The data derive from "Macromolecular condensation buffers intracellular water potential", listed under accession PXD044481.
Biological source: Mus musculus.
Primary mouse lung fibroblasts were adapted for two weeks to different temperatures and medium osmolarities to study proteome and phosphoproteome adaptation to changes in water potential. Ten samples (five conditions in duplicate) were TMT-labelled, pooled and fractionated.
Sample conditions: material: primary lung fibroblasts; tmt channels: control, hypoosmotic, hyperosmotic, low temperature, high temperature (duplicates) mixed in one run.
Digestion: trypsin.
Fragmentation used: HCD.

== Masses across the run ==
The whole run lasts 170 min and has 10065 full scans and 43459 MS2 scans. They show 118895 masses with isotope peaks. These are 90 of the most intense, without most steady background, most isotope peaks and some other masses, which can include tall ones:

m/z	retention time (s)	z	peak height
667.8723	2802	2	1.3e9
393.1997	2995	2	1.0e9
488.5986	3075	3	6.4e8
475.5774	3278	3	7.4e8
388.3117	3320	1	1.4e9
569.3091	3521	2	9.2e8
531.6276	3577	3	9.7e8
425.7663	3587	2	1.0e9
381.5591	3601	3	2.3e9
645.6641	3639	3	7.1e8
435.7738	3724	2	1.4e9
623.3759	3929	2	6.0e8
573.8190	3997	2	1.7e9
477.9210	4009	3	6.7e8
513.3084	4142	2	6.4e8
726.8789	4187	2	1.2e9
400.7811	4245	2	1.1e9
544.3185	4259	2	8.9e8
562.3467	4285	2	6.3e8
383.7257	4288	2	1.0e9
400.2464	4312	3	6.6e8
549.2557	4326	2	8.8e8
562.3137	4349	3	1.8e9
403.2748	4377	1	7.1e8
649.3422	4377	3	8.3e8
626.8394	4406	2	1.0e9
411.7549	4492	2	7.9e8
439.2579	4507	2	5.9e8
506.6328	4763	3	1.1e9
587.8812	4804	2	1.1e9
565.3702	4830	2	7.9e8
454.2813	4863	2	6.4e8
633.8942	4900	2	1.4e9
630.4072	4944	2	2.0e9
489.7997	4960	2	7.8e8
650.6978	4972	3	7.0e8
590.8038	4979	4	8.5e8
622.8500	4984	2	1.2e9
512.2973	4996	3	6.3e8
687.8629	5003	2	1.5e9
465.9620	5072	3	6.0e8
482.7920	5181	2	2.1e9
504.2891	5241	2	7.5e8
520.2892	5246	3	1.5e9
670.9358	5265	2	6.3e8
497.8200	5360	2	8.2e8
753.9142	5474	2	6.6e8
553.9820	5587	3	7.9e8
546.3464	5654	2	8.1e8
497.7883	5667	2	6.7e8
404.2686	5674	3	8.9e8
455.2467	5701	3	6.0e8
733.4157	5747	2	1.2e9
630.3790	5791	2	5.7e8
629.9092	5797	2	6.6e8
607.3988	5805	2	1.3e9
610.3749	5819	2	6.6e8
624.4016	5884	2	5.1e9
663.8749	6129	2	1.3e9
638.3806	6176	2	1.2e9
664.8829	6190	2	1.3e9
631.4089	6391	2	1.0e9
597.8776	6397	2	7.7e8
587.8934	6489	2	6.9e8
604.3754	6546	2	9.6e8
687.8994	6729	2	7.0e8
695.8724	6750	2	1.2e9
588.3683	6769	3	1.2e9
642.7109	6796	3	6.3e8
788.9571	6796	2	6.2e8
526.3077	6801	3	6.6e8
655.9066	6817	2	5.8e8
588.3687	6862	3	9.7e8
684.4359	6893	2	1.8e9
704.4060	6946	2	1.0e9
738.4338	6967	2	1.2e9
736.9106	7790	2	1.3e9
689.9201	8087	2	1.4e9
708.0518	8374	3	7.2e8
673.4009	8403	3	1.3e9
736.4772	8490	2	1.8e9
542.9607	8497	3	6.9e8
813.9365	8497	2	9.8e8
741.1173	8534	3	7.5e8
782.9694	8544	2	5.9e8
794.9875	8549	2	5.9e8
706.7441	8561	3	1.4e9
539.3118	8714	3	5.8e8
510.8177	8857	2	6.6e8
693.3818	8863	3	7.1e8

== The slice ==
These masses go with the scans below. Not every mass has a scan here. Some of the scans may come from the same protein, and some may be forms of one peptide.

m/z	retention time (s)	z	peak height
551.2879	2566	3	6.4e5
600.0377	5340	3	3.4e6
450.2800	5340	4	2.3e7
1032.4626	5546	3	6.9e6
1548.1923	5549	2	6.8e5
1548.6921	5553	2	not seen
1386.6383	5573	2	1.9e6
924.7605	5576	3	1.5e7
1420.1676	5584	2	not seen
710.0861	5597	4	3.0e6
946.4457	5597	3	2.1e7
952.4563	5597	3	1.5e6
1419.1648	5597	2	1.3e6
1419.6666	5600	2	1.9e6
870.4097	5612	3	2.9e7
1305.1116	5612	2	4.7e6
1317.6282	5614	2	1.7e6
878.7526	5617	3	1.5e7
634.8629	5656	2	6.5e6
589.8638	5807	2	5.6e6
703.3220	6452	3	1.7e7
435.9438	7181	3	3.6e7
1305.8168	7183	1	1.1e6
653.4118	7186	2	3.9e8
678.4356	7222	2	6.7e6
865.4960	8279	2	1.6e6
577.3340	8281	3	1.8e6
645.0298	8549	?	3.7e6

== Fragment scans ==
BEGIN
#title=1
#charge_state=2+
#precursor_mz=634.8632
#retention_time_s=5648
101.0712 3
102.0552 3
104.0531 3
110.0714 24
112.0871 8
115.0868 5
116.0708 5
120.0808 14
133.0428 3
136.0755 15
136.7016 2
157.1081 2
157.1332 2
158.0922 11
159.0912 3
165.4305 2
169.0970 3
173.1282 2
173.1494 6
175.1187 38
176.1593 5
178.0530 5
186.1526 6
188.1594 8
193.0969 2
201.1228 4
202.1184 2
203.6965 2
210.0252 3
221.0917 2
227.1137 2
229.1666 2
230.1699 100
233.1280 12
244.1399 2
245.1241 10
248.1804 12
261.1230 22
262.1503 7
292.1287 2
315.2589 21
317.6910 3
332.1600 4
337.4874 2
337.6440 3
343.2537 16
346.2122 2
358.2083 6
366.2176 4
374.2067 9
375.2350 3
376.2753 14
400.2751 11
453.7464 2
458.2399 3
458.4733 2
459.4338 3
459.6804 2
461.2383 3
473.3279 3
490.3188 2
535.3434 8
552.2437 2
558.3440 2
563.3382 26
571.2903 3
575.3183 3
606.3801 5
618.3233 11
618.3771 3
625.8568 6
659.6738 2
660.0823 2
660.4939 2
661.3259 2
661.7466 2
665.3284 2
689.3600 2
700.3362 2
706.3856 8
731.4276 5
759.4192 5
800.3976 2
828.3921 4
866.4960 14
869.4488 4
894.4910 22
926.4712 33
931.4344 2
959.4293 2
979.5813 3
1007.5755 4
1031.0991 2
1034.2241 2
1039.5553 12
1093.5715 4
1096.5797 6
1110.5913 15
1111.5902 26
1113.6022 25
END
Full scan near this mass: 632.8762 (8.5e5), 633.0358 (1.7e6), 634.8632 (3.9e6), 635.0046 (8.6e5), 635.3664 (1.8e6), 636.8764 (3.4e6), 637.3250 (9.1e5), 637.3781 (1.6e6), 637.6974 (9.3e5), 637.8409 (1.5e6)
Peak annotations: 112.09 [imm. R-NH3] | 136.08 [imm. Y] | 157.11 [y1-H2O] | 158.09 [y1-NH3] | 175.12 [y1] | 230.17 [tag ion] | 244.14 [y2-H2O] | 245.12 [y2-NH3] | 262.15 [y2] | 292.13 [internal-GYA] | 315.26 [a1] | 332.16 [internal-YAP] | 343.25 [b1] | 358.21 [y3-NH3] | 374.21 [internal-PYI] | 375.24 [y3] | 400.28 [b2] | 461.24 [internal-PYIS] | 535.34 [a3] | 563.34 [b3] | 618.32 [y5-NH3] | 625.86 [prec-H2O 2+] | 689.36 [y6-NH3] | 706.39 [y6] | 731.43 [b5] | 866.50 [a6] | 869.45 [y7] | 894.49 [b6] | 926.47 [y8] | 979.58 [a7] | 1007.58 [b7]
Sequence: [+229.1629]-IGYAPYISR [almost certain, 99%]
Source protein: Procollagen-lysine,2-oxoglutarate 5-dioxygenase 2 (Plod2, Q9R0B9)

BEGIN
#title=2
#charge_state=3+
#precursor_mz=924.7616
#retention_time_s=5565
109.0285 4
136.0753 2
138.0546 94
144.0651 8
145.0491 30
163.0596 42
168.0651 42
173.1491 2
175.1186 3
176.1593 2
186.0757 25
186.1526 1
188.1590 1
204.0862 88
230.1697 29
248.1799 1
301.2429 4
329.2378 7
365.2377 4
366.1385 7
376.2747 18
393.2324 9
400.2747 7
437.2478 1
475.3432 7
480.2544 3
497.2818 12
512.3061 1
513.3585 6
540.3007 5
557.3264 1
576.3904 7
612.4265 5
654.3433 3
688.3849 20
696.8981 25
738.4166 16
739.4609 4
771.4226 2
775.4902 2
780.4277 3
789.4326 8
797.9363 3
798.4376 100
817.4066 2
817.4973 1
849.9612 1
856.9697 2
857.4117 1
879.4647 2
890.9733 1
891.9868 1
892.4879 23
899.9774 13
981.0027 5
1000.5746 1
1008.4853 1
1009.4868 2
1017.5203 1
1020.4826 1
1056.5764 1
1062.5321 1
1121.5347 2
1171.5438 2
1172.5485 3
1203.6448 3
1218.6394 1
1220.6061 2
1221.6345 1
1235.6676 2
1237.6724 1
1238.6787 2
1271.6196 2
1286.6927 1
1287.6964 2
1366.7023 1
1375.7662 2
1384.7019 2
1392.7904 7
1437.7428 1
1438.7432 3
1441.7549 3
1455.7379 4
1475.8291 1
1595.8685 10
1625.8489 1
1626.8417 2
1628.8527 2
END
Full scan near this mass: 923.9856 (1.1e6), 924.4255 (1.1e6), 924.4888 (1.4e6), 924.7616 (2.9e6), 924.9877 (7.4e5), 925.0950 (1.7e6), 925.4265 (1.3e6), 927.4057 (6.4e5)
Peak annotations: 136.08 [imm. Y] | 138.05 [oxonium HexNAc fragment] | 144.07 [oxonium HexNAc fragment] | 168.07 [oxonium HexNAc-2H2O] | 186.08 [oxonium HexNAc-H2O] | 204.09 [oxonium HexNAc] | 230.17 [tag ion] | 365.24 [a1] | 366.14 [oxonium HexHexNAc] | 376.27 [y1] | 393.23 [b1] | 475.34 [y2] | 512.31 [a2] | 540.30 [b2] | 576.39 [y3] | 654.34 [b3] | 696.90 [Y0 2+] | 798.44 [Y1 2+] | 817.41 [b4] | 899.98 [Y2 2+] | 981.00 [Y3 2+] | 1017.52 [b6] | 1392.79 [Y0] | 1595.87 [Y1]
Sequence: [+229.1629]-YFN[+1378.4757]YTVK[+229.1629] as its M+1 isotope [highly likely, 90%]
Source protein: Procollagen-lysine,2-oxoglutarate 5-dioxygenase 2 (Plod2, Q9R0B9)

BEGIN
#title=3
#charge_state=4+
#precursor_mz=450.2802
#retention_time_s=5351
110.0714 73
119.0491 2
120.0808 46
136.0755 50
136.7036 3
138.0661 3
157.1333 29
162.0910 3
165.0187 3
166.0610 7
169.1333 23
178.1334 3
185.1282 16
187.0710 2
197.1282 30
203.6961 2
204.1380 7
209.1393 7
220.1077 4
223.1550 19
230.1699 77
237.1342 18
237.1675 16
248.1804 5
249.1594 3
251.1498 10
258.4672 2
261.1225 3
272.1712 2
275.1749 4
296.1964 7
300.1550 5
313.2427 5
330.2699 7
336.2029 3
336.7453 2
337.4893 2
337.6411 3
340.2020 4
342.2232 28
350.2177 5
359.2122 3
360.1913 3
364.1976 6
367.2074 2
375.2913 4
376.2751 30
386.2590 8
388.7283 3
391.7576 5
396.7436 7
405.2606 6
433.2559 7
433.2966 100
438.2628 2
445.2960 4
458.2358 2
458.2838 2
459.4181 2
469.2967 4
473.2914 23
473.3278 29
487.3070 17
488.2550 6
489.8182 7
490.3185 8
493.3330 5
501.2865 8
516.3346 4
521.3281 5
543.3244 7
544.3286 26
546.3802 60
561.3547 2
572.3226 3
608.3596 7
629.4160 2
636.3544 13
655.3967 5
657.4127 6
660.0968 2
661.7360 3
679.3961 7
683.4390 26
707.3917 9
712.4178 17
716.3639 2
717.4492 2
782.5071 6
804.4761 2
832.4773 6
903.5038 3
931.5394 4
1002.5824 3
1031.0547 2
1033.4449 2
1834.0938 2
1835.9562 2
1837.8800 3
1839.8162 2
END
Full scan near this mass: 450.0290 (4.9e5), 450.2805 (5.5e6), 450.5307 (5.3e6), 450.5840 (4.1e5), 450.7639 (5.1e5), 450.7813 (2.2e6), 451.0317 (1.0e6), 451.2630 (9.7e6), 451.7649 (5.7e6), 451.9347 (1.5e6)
Peak annotations: 110.07 [imm. H] | 136.08 [imm. Y] | 157.13 [a2] | 169.13 [internal-PV-CO] | 185.13 [b2] | 187.07 [internal-AD] | 197.13 [internal-PV] | 209.14 [internal-VH-CO] | 223.16 [internal-HI-CO] | 230.17 [tag ion] | 237.13 [internal-VH] | 251.15 [internal-HI] | 261.12 [internal-YP] | 296.20 [internal-PVV] | 300.16 [b3] | 336.20 [internal-VVH] | 342.22 [y4 2+] | 350.22 [internal-VHI] | 360.19 [internal-YPV] | 376.28 [y1] | 391.76 [y5 2+] | 433.26 [internal-PVVH] | 433.30 [y2] | 445.30 [internal-DK[+229.1629]-CO] | 473.29 [internal-DK[+229.1629]] | 489.82 [y7 2+] | 490.32 [y7 2+ isotope] | 493.33 [internal-K[+229.1629]Y-CO] | 521.33 [internal-K[+229.1629]Y] | 544.33 [internal-ADK[+229.1629]] | 546.38 [y3] | 629.42 [a4] | 636.35 [internal-DK[+229.1629]Y] | 657.41 [b4] | 683.44 [y4] | 707.39 [internal-ADK[+229.1629]Y] | 717.45 [internal-K[+229.1629]YPV] | 782.51 [y5]
Sequence: LADK[+229.1629]YPVVHIGK[+229.1629] [almost certain, 99%]
Source protein: Procollagen-lysine,2-oxoglutarate 5-dioxygenase 2 (Plod2, Q9R0B9)

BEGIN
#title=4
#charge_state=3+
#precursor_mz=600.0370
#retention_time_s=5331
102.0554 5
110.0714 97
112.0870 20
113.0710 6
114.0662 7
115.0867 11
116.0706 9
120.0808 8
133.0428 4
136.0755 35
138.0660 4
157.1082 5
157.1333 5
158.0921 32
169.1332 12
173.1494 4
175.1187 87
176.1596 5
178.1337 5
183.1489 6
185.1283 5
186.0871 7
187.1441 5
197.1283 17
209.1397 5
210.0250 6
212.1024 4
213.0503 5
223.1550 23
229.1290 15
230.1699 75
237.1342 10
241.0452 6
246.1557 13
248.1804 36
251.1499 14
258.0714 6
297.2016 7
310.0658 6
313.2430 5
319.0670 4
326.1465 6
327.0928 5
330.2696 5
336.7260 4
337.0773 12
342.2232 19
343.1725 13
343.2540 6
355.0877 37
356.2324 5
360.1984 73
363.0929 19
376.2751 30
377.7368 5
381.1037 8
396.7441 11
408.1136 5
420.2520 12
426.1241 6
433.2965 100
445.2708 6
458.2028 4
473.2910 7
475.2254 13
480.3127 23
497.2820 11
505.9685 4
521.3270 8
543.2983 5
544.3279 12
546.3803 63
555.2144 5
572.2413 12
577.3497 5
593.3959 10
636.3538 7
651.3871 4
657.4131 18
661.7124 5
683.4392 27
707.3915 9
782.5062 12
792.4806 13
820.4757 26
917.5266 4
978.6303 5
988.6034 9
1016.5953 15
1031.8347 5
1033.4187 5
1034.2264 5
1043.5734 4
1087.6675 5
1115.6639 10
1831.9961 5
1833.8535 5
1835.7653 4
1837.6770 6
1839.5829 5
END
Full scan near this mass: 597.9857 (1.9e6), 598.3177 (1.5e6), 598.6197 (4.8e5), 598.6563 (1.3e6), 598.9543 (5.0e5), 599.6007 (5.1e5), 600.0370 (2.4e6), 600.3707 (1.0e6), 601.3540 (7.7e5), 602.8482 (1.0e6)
Same neutral mass as scan 3, at another charge and at about the same time. The peaks in common include scan 3's b2, b4, y1, y2, y3, y4, y4 2+ and y5.
Peak annotations: 110.07 [imm. H] | 136.08 [imm. Y] | 157.13 [a2] | 185.13 [b2] | 230.17 [tag ion] | 342.22 [y4 2+] | 376.28 [y1] | 433.30 [y2] | 544.33 [internal-ADK[+229.1629]] | 546.38 [y3] | 636.35 [internal-DK[+229.1629]Y] | 657.41 [b4] | 683.44 [y4] | 707.39 [internal-ADK[+229.1629]Y] | 782.51 [y5] | 792.48 [a5] | 820.48 [b5] | 917.53 [b6] | 978.63 [y7] | 988.60 [a7] | 1016.60 [b7] | 1087.67 [a8] | 1115.66 [b8]
Sequence: LADK[+229.1629]YPVVHIGK[+229.1629] [almost certain, 99%]
Source protein: Procollagen-lysine,2-oxoglutarate 5-dioxygenase 2 (Plod2, Q9R0B9)

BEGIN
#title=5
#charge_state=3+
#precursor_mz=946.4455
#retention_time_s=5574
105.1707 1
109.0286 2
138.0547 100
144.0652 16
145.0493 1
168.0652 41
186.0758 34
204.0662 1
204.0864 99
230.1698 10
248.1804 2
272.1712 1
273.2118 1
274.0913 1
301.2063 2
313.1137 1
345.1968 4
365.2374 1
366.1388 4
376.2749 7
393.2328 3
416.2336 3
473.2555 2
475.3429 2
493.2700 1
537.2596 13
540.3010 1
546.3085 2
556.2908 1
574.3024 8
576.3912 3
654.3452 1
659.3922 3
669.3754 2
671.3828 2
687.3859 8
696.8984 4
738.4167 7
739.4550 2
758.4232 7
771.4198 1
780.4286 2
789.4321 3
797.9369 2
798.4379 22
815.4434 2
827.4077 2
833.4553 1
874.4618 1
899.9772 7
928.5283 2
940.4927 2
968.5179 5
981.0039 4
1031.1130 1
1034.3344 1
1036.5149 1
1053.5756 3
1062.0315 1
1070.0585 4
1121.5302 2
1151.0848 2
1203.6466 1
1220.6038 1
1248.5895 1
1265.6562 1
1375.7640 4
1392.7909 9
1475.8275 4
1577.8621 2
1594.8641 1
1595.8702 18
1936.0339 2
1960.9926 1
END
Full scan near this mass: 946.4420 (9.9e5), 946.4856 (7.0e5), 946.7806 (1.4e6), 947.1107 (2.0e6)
Peak annotations: 138.05 [oxonium HexNAc fragment] | 144.07 [oxonium HexNAc fragment] | 168.07 [oxonium HexNAc-2H2O] | 186.08 [oxonium HexNAc-H2O] | 204.09 [oxonium HexNAc] | 230.17 [tag ion] | 365.24 [a1] | 366.14 [oxonium HexHexNAc] | 376.27 [y1] | 393.23 [b1] | 475.34 [y2] | 540.30 [b2] | 576.39 [y3] | 654.35 [b3] | 696.90 [Y0 2+] | 739.46 [y4] | 798.44 [Y1 2+] | 899.98 [Y2 2+] | 981.00 [Y3 2+] | 1062.03 [Y4 2+] | 1392.79 [Y0] | 1595.87 [Y1] | 1960.99 [Y3]
Sequence: [+229.1629]-YFNYTVK[+229.1629] carrying about 1445 Da of N-glycan of unsettled composition [highly likely, 90%]
Source protein: Procollagen-lysine,2-oxoglutarate 5-dioxygenase 2 (Plod2, Q9R0B9)

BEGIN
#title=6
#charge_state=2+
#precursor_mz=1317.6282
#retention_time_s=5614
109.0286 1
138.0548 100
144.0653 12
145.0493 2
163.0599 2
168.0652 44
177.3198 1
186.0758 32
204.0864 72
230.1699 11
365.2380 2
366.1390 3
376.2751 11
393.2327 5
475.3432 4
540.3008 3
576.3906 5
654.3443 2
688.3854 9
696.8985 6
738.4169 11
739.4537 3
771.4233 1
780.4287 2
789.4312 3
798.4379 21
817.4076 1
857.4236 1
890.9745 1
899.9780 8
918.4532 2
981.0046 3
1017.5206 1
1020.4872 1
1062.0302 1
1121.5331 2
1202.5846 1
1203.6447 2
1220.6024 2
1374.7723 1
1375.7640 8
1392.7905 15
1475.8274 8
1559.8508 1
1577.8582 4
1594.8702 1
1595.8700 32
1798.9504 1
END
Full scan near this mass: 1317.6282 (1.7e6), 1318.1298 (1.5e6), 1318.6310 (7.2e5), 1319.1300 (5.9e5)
Peak annotations: 138.05 [oxonium HexNAc fragment] | 144.07 [oxonium HexNAc fragment] | 168.07 [oxonium HexNAc-2H2O] | 186.08 [oxonium HexNAc-H2O] | 204.09 [oxonium HexNAc] | 230.17 [tag ion] | 365.24 [a1] | 366.14 [oxonium HexHexNAc] | 376.28 [y1] | 393.23 [b1] | 475.34 [y2] | 540.30 [b2] | 576.39 [y3] | 654.34 [b3] | 696.90 [Y0 2+] | 739.45 [y4] | 798.44 [Y1 2+] | 817.41 [b4] | 899.98 [Y2 2+] | 918.45 [b5] | 981.00 [Y3 2+] | 1017.52 [b6] | 1062.03 [Y4 2+] | 1392.79 [Y0] | 1595.87 [Y1] | 1798.95 [Y2]
Sequence: [+229.1629]-YFNYTVK[+229.1629] with an N-glycan of about 1241 Da, composition not settled [highly likely, 90%]
Source protein: Procollagen-lysine,2-oxoglutarate 5-dioxygenase 2 (Plod2, Q9R0B9)

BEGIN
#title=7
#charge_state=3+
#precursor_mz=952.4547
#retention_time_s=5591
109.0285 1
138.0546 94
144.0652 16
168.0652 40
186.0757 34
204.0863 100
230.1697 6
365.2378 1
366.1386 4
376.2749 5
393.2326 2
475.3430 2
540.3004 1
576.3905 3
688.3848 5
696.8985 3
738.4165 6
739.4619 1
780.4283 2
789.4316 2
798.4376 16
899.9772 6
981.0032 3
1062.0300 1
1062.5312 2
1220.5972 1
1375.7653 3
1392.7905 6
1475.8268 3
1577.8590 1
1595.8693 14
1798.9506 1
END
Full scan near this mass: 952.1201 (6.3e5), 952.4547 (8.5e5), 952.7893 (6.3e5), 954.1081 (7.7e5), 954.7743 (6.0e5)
Peak annotations: 138.05 [oxonium HexNAc fragment] | 144.07 [oxonium HexNAc fragment] | 168.07 [oxonium HexNAc-2H2O] | 186.08 [oxonium HexNAc-H2O] | 204.09 [oxonium HexNAc] | 230.17 [tag ion] | 365.24 [a1] | 366.14 [oxonium HexHexNAc] | 376.27 [y1] | 393.23 [b1] | 475.34 [y2] | 540.30 [b2] | 576.39 [y3] | 696.90 [Y0 2+] | 798.44 [Y1 2+] | 899.98 [Y2 2+] | 981.00 [Y3 2+] | 1062.03 [Y4 2+] | 1062.53 [Y4 2+ isotope] | 1392.79 [Y0] | 1595.87 [Y1] | 1798.95 [Y2]
Sequence: [+229.1629]-YFNYTVK[+229.1629] with an N-glycan of about 1461 Da, composition not settled, taking the precursor as the M+2 isotope peak [highly likely, 90%]
Source protein: Procollagen-lysine,2-oxoglutarate 5-dioxygenase 2 (Plod2, Q9R0B9)

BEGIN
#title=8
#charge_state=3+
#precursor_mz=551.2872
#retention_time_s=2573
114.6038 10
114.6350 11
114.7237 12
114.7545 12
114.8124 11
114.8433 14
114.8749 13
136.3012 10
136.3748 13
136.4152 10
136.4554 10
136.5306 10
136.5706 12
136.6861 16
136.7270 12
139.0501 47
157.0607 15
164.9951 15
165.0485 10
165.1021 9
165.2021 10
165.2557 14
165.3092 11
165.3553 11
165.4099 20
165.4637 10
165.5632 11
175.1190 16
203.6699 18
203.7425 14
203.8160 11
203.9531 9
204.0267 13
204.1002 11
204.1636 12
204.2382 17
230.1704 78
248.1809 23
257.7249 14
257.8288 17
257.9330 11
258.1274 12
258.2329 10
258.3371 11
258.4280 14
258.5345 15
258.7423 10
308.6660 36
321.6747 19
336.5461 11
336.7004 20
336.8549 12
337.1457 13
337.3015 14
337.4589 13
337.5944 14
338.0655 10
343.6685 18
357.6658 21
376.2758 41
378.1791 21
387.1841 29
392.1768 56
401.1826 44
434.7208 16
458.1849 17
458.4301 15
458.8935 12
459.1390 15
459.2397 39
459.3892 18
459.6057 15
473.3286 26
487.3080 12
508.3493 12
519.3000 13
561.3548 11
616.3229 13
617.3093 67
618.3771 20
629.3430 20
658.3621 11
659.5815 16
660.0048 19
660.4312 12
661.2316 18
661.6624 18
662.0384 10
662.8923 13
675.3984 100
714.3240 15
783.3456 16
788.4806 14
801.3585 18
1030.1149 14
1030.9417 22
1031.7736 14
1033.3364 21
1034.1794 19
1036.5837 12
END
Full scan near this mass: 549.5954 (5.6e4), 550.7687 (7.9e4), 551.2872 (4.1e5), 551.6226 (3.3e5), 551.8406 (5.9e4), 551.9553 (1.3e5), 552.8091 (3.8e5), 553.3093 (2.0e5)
Peak annotations: 230.17 [tag ion] | 376.28 [y1] | 459.24 [b3] | 487.31 [y2-NH3] | 561.35 [y3] | 618.38 [y4] | 675.40 [y5] | 788.48 [y6]
Sequence: [+229.1629]-GGDGM[+15.9949]NSIGGGQK[+229.1629] [highly likely, 90%]
Source protein: Procollagen-lysine,2-oxoglutarate 5-dioxygenase 2 (Plod2, Q9R0B9)

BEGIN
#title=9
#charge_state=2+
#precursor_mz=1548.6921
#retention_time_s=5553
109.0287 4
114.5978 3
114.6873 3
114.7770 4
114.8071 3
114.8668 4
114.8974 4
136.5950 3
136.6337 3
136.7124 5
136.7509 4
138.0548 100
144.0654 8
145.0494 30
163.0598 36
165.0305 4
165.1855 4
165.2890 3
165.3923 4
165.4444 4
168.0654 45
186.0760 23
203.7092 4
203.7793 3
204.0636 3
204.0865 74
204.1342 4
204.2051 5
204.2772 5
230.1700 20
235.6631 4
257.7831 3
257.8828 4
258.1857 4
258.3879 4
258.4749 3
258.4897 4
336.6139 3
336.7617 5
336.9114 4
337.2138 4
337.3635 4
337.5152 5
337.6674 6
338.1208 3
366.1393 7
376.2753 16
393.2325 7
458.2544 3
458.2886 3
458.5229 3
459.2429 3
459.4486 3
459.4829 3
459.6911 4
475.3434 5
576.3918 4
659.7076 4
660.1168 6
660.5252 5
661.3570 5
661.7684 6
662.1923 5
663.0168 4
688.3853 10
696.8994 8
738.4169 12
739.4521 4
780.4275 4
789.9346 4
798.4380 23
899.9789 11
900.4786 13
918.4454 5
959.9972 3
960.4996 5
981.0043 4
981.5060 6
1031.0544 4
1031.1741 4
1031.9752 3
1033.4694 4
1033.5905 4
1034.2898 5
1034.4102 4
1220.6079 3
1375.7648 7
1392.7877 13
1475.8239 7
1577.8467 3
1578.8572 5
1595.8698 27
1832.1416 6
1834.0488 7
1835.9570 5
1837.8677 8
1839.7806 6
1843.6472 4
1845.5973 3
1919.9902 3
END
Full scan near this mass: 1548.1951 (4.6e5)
Peak annotations: 138.05 [oxonium HexNAc fragment] | 144.07 [oxonium HexNAc fragment] | 168.07 [oxonium HexNAc-2H2O] | 186.08 [oxonium HexNAc-H2O] | 204.09 [oxonium HexNAc] | 230.17 [tag ion] | 366.14 [oxonium HexHexNAc] | 376.28 [y1] | 393.23 [b1] | 475.34 [y2] | 576.39 [y3] | 696.90 [Y0 2+] | 739.45 [y4] | 798.44 [Y1 2+] | 899.98 [Y2 2+] | 900.48 [Y2 2+ isotope] | 918.45 [b5] | 981.00 [Y3 2+] | 981.51 [Y3 2+ isotope] | 1392.79 [Y0] | 1595.87 [Y1]
Sequence: [+229.1629]-YFN[+1702.5813]YTVK[+229.1629] as its M+1 isotope [highly likely, 90%]
Source protein: Procollagen-lysine,2-oxoglutarate 5-dioxygenase 2 (Plod2, Q9R0B9)

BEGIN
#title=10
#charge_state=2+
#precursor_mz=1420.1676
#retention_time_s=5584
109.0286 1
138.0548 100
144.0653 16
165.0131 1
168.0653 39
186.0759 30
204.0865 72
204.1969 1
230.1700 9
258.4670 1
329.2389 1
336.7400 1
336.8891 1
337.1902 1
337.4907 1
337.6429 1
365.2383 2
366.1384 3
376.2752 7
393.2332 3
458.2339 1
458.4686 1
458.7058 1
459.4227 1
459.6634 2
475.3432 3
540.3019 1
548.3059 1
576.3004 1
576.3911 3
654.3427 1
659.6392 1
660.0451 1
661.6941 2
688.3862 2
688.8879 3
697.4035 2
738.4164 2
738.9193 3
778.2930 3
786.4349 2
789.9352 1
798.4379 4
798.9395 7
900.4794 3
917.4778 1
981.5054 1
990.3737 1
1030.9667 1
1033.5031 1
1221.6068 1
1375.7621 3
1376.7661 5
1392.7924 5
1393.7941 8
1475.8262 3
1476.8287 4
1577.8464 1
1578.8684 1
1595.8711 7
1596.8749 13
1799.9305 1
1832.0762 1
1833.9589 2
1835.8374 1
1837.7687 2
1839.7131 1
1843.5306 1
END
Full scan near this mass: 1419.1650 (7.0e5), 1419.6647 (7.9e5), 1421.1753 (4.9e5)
Peak annotations: 138.05 [oxonium HexNAc fragment] | 144.07 [oxonium HexNAc fragment] | 168.07 [oxonium HexNAc-2H2O] | 186.08 [oxonium HexNAc-H2O] | 204.09 [oxonium HexNAc] | 230.17 [tag ion] | 365.24 [a1] | 366.14 [oxonium HexHexNAc] | 376.28 [y1] | 393.23 [b1] | 475.34 [y2] | 540.30 [b2] | 576.39 [y3] | 654.34 [b3] | 798.44 [Y1 2+] | 798.94 [Y1 2+ isotope] | 1392.79 [Y0] | 1393.79 [Y0 isotope] | 1595.87 [Y1] | 1596.87 [Y1 isotope]
Sequence: [+229.1629]-YFNYTVK[+229.1629] carrying about 1445 Da of N-glycan of unsettled composition, taking the precursor as the M+2 isotope peak [highly likely, 90%]
Source protein: Procollagen-lysine,2-oxoglutarate 5-dioxygenase 2 (Plod2, Q9R0B9)

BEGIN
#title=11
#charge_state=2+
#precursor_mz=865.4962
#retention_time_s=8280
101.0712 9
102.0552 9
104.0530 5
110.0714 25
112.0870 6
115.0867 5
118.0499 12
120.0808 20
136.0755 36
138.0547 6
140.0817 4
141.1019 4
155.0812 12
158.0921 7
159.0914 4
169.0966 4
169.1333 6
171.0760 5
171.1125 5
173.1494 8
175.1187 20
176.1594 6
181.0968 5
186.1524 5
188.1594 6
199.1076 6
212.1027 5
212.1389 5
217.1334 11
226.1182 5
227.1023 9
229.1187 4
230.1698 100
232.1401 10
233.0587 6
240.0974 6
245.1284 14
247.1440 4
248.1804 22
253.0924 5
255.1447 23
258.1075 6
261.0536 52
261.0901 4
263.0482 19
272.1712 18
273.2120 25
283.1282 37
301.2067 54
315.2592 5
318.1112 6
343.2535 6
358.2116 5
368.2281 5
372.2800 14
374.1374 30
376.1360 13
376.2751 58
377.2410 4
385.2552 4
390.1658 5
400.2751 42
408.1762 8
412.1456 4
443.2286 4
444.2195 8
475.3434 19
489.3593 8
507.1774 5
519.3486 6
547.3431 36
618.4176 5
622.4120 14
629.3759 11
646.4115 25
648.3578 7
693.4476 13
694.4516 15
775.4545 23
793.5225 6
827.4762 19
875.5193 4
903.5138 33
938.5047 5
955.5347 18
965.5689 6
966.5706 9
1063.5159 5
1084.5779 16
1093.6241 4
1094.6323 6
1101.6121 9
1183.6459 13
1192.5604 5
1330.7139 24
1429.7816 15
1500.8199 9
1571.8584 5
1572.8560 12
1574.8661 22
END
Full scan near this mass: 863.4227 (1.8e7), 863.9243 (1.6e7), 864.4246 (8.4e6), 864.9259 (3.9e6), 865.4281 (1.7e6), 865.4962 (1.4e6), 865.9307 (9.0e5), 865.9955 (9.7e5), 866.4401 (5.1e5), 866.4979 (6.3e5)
Peak annotations: 101.07 [imm. Q] | 102.06 [imm. E] | 112.09 [imm. R-NH3] | 120.08 [imm. F] | 158.09 [y1-NH3] | 175.12 [y1] | 230.17 [tag ion] | 255.14 [y2-NH3] | 272.17 [y2] | 368.23 [y3-NH3] | 385.26 [y3] | 618.42 [a4] | 629.38 [y5] | 646.41 [b4] | 775.45 [b5] | 827.48 [y7] | 875.52 [a6] | 903.51 [b6] | 938.50 [y8-NH3] | 955.53 [y8] | 1084.58 [y9] | 1101.61 [b8]
Sequence: [+229.1629]-GVFIEQPTPFLPR [almost certain, 99%]
Source protein: Procollagen-lysine,2-oxoglutarate 5-dioxygenase 2 (Plod2, Q9R0B9)

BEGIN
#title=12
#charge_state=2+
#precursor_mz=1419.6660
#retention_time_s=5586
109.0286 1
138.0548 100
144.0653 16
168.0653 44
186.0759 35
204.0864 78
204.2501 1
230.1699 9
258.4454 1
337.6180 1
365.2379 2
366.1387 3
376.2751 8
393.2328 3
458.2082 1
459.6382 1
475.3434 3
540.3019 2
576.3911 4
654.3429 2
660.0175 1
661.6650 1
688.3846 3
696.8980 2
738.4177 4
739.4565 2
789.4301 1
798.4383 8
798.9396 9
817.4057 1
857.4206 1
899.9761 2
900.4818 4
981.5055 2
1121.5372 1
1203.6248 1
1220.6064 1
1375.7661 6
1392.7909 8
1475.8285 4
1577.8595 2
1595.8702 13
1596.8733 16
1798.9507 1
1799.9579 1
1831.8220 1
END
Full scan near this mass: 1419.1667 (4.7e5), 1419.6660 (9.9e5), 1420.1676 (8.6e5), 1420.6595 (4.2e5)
Peak annotations: 138.05 [oxonium HexNAc fragment] | 144.07 [oxonium HexNAc fragment] | 168.07 [oxonium HexNAc-2H2O] | 186.08 [oxonium HexNAc-H2O] | 204.09 [oxonium HexNAc] | 230.17 [tag ion] | 365.24 [a1] | 366.14 [oxonium HexHexNAc] | 376.28 [y1] | 393.23 [b1] | 475.34 [y2] | 540.30 [b2] | 576.39 [y3] | 654.34 [b3] | 696.90 [Y0 2+] | 739.46 [y4] | 798.44 [Y1 2+] | 798.94 [Y1 2+ isotope] | 817.41 [b4] | 899.98 [Y2 2+] | 900.48 [Y2 2+ isotope] | 1392.79 [Y0] | 1595.87 [Y1] | 1596.87 [Y1 isotope] | 1798.95 [Y2] | 1799.96 [Y2 isotope]
Sequence: [+229.1629]-YFNYTVK[+229.1629] with an N-glycan of about 1445 Da, composition not settled, taking the precursor as the M+1 isotope peak [highly likely, 90%]
Source protein: Procollagen-lysine,2-oxoglutarate 5-dioxygenase 2 (Plod2, Q9R0B9)

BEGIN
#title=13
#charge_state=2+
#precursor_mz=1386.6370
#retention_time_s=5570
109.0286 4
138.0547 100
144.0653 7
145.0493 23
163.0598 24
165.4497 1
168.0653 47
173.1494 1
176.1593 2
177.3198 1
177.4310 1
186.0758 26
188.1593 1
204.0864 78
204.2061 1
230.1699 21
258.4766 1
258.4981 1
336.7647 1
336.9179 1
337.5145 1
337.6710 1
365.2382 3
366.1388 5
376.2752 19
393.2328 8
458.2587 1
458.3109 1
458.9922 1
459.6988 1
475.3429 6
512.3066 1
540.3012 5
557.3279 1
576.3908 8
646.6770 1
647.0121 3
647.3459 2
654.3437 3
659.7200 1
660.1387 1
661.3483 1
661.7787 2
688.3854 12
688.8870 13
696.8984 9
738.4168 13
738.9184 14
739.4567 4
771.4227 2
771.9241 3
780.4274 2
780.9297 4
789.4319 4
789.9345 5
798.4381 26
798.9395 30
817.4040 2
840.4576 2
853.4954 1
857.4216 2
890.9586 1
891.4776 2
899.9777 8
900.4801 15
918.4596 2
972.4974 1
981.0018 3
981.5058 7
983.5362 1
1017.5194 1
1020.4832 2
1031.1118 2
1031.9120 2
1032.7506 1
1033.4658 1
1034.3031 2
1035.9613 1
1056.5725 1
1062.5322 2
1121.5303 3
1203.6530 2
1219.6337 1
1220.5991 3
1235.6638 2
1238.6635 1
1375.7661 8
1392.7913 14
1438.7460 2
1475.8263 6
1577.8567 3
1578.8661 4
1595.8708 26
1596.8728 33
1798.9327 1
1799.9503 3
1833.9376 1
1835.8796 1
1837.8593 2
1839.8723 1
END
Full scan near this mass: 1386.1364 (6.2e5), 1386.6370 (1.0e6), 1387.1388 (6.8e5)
Peak annotations: 138.05 [oxonium HexNAc fragment] | 144.07 [oxonium HexNAc fragment] | 168.07 [oxonium HexNAc-2H2O] | 186.08 [oxonium HexNAc-H2O] | 204.09 [oxonium HexNAc] | 230.17 [tag ion] | 365.24 [a1] | 366.14 [oxonium HexHexNAc] | 376.28 [y1] | 393.23 [b1] | 475.34 [y2] | 512.31 [a2] | 540.30 [b2] | 576.39 [y3] | 654.34 [b3] | 696.90 [Y0 2+] | 739.46 [y4] | 798.44 [Y1 2+] | 798.94 [Y1 2+ isotope] | 817.40 [b4] | 853.50 [y5] | 899.98 [Y2 2+] | 900.48 [Y2 2+ isotope] | 918.46 [b5] | 981.00 [Y3 2+] | 981.51 [Y3 2+ isotope] | 983.54 [y6-NH3] | 1017.52 [b6] | 1392.79 [Y0] | 1595.87 [Y1] | 1596.87 [Y1 isotope] | 1798.93 [Y2] | 1799.95 [Y2 isotope]
Sequence: [+229.1629]-YFN[+1378.4757]YTVK[+229.1629] as its M+1 isotope [highly likely, 90%]
Source protein: Procollagen-lysine,2-oxoglutarate 5-dioxygenase 2 (Plod2, Q9R0B9)

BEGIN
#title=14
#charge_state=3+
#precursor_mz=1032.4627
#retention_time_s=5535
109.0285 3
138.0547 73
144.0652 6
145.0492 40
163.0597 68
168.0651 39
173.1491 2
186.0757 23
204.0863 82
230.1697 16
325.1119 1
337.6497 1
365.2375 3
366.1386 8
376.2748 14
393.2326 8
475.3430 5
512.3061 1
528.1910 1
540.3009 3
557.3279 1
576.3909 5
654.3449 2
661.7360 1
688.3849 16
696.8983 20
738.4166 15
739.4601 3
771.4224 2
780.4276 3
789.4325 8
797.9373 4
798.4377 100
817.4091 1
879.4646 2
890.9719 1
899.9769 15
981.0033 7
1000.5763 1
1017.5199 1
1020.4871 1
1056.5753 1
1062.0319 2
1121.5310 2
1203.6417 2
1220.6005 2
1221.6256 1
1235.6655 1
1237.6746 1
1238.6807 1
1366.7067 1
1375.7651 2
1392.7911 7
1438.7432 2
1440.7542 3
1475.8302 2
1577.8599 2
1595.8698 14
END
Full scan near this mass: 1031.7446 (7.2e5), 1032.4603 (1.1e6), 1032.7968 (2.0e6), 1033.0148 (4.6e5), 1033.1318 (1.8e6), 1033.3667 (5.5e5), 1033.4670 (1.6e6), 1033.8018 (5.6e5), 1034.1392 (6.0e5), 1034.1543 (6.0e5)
Peak annotations: 138.05 [oxonium HexNAc fragment] | 144.07 [oxonium HexNAc fragment] | 168.07 [oxonium HexNAc-2H2O] | 186.08 [oxonium HexNAc-H2O] | 204.09 [oxonium HexNAc] | 230.17 [tag ion] | 365.24 [a1] | 366.14 [oxonium HexHexNAc] | 376.27 [y1] | 393.23 [b1] | 475.34 [y2] | 512.31 [a2] | 528.19 [oxonium Hex2HexNAc] | 540.30 [b2] | 576.39 [y3] | 654.34 [b3] | 696.90 [Y0 2+] | 739.46 [y4] | 798.44 [Y1 2+] | 817.41 [b4] | 899.98 [Y2 2+] | 981.00 [Y3 2+] | 1017.52 [b6] | 1062.03 [Y4 2+] | 1392.79 [Y0] | 1595.87 [Y1]
Sequence: [+229.1629]-YFN[+1702.5813]YTVK[+229.1629] [highly likely, 90%]
Source protein: Procollagen-lysine,2-oxoglutarate 5-dioxygenase 2 (Plod2, Q9R0B9)

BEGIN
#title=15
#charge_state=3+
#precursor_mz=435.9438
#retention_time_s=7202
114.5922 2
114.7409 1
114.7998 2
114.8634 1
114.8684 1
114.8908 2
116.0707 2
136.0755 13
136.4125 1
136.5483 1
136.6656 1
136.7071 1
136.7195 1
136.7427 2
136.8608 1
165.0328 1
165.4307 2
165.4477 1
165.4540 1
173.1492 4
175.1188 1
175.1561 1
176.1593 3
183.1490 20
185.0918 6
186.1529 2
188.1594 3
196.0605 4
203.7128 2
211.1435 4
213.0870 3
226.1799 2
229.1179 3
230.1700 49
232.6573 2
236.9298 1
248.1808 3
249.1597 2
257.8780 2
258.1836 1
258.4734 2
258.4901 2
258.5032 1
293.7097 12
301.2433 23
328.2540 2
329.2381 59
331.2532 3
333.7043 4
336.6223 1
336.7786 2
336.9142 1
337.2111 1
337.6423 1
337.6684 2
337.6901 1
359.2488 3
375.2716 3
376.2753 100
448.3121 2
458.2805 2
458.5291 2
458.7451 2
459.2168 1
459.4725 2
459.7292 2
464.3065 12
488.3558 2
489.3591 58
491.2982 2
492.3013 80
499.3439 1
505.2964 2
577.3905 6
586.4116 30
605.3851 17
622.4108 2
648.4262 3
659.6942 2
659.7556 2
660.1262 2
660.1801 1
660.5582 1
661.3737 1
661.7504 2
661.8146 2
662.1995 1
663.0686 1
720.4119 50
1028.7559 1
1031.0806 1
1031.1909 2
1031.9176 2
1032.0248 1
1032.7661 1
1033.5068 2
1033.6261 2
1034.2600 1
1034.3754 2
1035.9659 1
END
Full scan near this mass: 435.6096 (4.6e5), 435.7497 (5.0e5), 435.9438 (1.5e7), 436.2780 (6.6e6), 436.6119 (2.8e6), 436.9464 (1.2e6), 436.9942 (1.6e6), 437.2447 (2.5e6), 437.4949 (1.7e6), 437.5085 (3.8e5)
Peak annotations: 136.08 [imm. Y] | 183.15 [internal-PL-CO] | 185.09 [internal-DP-CO] | 211.14 [internal-PL] | 213.09 [internal-DP] | 229.12 [internal-ID] | 230.17 [tag ion] | 293.71 [y3 2+] | 301.24 [a1] | 329.24 [b1] | 359.25 [y1-NH3] | 376.28 [y1] | 464.31 [a2] | 489.36 [y2] | 492.30 [b2] | 577.39 [a3] | 586.41 [y3] | 605.39 [b3] | 720.41 [b4]
Sequence: [+229.1629]-VYIDPLK[+229.1629] [highly likely, 95%]
Source protein: Procollagen-lysine,2-oxoglutarate 5-dioxygenase 2 (Plod2, Q9R0B9)

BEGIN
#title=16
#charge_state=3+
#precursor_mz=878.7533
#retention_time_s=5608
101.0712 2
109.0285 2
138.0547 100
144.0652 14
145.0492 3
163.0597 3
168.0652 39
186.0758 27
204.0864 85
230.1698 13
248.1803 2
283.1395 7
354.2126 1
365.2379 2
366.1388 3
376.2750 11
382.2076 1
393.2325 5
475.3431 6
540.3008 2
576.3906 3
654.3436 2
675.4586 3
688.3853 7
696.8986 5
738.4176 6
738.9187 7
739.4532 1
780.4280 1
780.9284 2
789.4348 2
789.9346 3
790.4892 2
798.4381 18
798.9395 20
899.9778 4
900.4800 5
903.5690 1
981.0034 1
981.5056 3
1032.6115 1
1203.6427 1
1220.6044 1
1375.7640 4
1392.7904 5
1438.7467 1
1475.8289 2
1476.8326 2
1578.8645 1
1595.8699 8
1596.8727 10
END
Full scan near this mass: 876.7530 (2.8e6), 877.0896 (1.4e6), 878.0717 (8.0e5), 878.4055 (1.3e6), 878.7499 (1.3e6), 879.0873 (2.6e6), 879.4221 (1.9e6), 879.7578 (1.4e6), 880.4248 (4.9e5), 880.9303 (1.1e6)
Peak annotations: 138.05 [oxonium HexNAc fragment] | 144.07 [oxonium HexNAc fragment] | 168.07 [oxonium HexNAc-2H2O] | 186.08 [oxonium HexNAc-H2O] | 204.09 [oxonium HexNAc] | 230.17 [tag ion] | 365.24 [a1] | 366.14 [oxonium HexHexNAc] | 376.28 [y1] | 393.23 [b1] | 475.34 [y2] | 540.30 [b2] | 576.39 [y3] | 654.34 [b3] | 696.90 [Y0 2+] | 739.45 [y4] | 798.44 [Y1 2+] | 798.94 [Y1 2+ isotope] | 899.98 [Y2 2+] | 900.48 [Y2 2+ isotope] | 981.00 [Y3 2+] | 981.51 [Y3 2+ isotope] | 1392.79 [Y0] | 1595.87 [Y1] | 1596.87 [Y1 isotope]
Sequence: [+229.1629]-YFNYTVK[+229.1629], glycosylated (about 1241 Da of glycan, composition uncertain) [highly likely, 90%]
Source protein: Procollagen-lysine,2-oxoglutarate 5-dioxygenase 2 (Plod2, Q9R0B9)

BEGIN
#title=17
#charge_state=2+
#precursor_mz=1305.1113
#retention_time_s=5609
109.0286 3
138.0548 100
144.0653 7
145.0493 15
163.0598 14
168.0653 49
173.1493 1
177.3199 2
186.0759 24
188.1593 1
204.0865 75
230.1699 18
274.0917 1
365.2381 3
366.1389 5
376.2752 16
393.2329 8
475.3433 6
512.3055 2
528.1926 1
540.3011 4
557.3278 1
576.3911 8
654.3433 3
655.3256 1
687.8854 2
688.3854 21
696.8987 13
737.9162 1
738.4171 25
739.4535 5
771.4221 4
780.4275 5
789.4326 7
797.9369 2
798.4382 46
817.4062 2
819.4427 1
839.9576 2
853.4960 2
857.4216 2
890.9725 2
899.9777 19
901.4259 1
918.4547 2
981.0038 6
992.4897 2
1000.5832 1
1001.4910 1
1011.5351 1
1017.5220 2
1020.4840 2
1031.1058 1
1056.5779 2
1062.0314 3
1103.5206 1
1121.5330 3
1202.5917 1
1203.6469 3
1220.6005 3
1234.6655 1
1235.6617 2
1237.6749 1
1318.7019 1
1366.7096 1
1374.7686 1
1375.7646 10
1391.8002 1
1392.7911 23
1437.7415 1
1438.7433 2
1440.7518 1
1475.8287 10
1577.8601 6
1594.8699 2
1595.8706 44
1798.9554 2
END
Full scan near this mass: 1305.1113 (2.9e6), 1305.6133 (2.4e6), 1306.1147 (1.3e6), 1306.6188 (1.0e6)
Peak annotations: 138.05 [oxonium HexNAc fragment] | 144.07 [oxonium HexNAc fragment] | 168.07 [oxonium HexNAc-2H2O] | 186.08 [oxonium HexNAc-H2O] | 204.09 [oxonium HexNAc] | 230.17 [tag ion] | 365.24 [a1] | 366.14 [oxonium HexHexNAc] | 376.28 [y1] | 393.23 [b1] | 475.34 [y2] | 512.31 [a2] | 528.19 [oxonium Hex2HexNAc] | 540.30 [b2] | 576.39 [y3] | 654.34 [b3] | 696.90 [Y0 2+] | 739.45 [y4] | 798.44 [Y1 2+] | 817.41 [b4] | 853.50 [y5] | 899.98 [Y2 2+] | 901.43 [b5-NH3] | 918.45 [b5] | 981.00 [Y3 2+] | 1017.52 [b6] | 1062.03 [Y4 2+] | 1392.79 [Y0] | 1595.87 [Y1] | 1798.96 [Y2]
Sequence: [+229.1629]-YFN[+1216.4229]YTVK[+229.1629] [highly likely, 90%]
Source protein: Procollagen-lysine,2-oxoglutarate 5-dioxygenase 2 (Plod2, Q9R0B9)

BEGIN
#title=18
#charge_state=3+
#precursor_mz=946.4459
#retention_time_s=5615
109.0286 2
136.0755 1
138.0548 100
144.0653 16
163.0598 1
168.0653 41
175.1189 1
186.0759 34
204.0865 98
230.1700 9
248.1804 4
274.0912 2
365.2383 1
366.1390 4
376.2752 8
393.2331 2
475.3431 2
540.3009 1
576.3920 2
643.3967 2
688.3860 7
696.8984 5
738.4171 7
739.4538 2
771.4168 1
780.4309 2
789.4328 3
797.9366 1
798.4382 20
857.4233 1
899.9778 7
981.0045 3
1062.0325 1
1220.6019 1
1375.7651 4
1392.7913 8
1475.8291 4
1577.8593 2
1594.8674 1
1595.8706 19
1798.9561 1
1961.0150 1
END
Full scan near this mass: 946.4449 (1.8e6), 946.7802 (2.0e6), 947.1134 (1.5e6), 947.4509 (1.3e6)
Peak annotations: 136.08 [imm. Y] | 138.05 [oxonium HexNAc fragment] | 144.07 [oxonium HexNAc fragment] | 168.07 [oxonium HexNAc-2H2O] | 186.08 [oxonium HexNAc-H2O] | 204.09 [oxonium HexNAc] | 230.17 [tag ion] | 365.24 [a1] | 366.14 [oxonium HexHexNAc] | 376.28 [y1] | 393.23 [b1] | 475.34 [y2] | 540.30 [b2] | 576.39 [y3] | 696.90 [Y0 2+] | 739.45 [y4] | 798.44 [Y1 2+] | 899.98 [Y2 2+] | 981.00 [Y3 2+] | 1062.03 [Y4 2+] | 1392.79 [Y0] | 1595.87 [Y1] | 1798.96 [Y2] | 1961.02 [Y3]
Sequence: [+229.1629]-YFNYTVK[+229.1629] plus an N-glycan near 1445 Da; its composition is open [highly likely, 90%]
Source protein: Procollagen-lysine,2-oxoglutarate 5-dioxygenase 2 (Plod2, Q9R0B9)

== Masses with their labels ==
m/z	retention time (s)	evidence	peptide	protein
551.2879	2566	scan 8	[+229.1629]-GGDGM[+15.9949]NSIGGGQK[+229.1629]	Plod2
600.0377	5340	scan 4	LADK[+229.1629]YPVVHIGK[+229.1629]	Plod2
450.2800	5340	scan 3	LADK[+229.1629]YPVVHIGK[+229.1629]	Plod2
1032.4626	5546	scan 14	[+229.1629]-YFN[+1702.5813]YTVK[+229.1629]	Plod2
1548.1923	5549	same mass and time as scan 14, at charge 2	[+229.1629]-YFN[+1702.5813]YTVK[+229.1629]	Plod2
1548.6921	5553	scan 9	[+229.1629]-YFN[+1702.5813]YTVK[+229.1629] as its M+1 isotope	Plod2
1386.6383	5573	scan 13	[+229.1629]-YFN[+1378.4757]YTVK[+229.1629] as its M+1 isotope	Plod2
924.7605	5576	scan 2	[+229.1629]-YFN[+1378.4757]YTVK[+229.1629] as its M+1 isotope	Plod2
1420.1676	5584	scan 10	[+229.1629]-YFNYTVK[+229.1629], glycosylated (about 1445 Da of glycan, composition uncertain), taking the precursor as the M+2 isotope peak	Plod2
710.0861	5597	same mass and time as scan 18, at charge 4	[+229.1629]-YFNYTVK[+229.1629], glycosylated (about 1445 Da of glycan, composition uncertain)	Plod2
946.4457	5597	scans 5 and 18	[+229.1629]-YFNYTVK[+229.1629] plus an N-glycan near 1445 Da; its composition is open	Plod2
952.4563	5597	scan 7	[+229.1629]-YFNYTVK[+229.1629] plus an N-glycan near 1461 Da; its composition is open, taking the precursor as the M+2 isotope peak	Plod2
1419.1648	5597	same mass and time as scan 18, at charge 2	[+229.1629]-YFNYTVK[+229.1629] with an N-glycan of about 1445 Da, composition not settled	Plod2
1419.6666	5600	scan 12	[+229.1629]-YFNYTVK[+229.1629] plus an N-glycan near 1445 Da; its composition is open, taking the precursor as the M+1 isotope peak	Plod2
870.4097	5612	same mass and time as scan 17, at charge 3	[+229.1629]-YFN[+1216.4229]YTVK[+229.1629]	Plod2
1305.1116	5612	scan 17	[+229.1629]-YFN[+1216.4229]YTVK[+229.1629]	Plod2
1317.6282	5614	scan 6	[+229.1629]-YFNYTVK[+229.1629] plus an N-glycan near 1241 Da; its composition is open	Plod2
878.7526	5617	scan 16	[+229.1629]-YFNYTVK[+229.1629], glycosylated (about 1241 Da of glycan, composition uncertain)	Plod2
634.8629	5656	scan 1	[+229.1629]-IGYAPYISR	Plod2
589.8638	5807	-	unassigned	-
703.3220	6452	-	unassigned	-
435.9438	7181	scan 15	[+229.1629]-VYIDPLK[+229.1629]	Plod2
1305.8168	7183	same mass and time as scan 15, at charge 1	[+229.1629]-VYIDPLK[+229.1629]	Plod2
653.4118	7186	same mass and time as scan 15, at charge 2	[+229.1629]-VYIDPLK[+229.1629]	Plod2
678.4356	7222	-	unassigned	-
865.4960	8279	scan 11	[+229.1629]-GVFIEQPTPFLPR	Plod2
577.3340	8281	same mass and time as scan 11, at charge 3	[+229.1629]-GVFIEQPTPFLPR	Plod2
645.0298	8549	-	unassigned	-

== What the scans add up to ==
- Scans 1, 2, 3, 4, 5, 6, 7, 8, 9, 10, 11, 12, 13, 14, 15, 16, 17 and 18: 6 peptides of Procollagen-lysine,2-oxoglutarate 5-dioxygenase 2 (Plod2, Q9R0B9). These scans cover residues 61-67, 77-89, 150-161, 170-178, 198-204 and 301-313 of its 737 residues.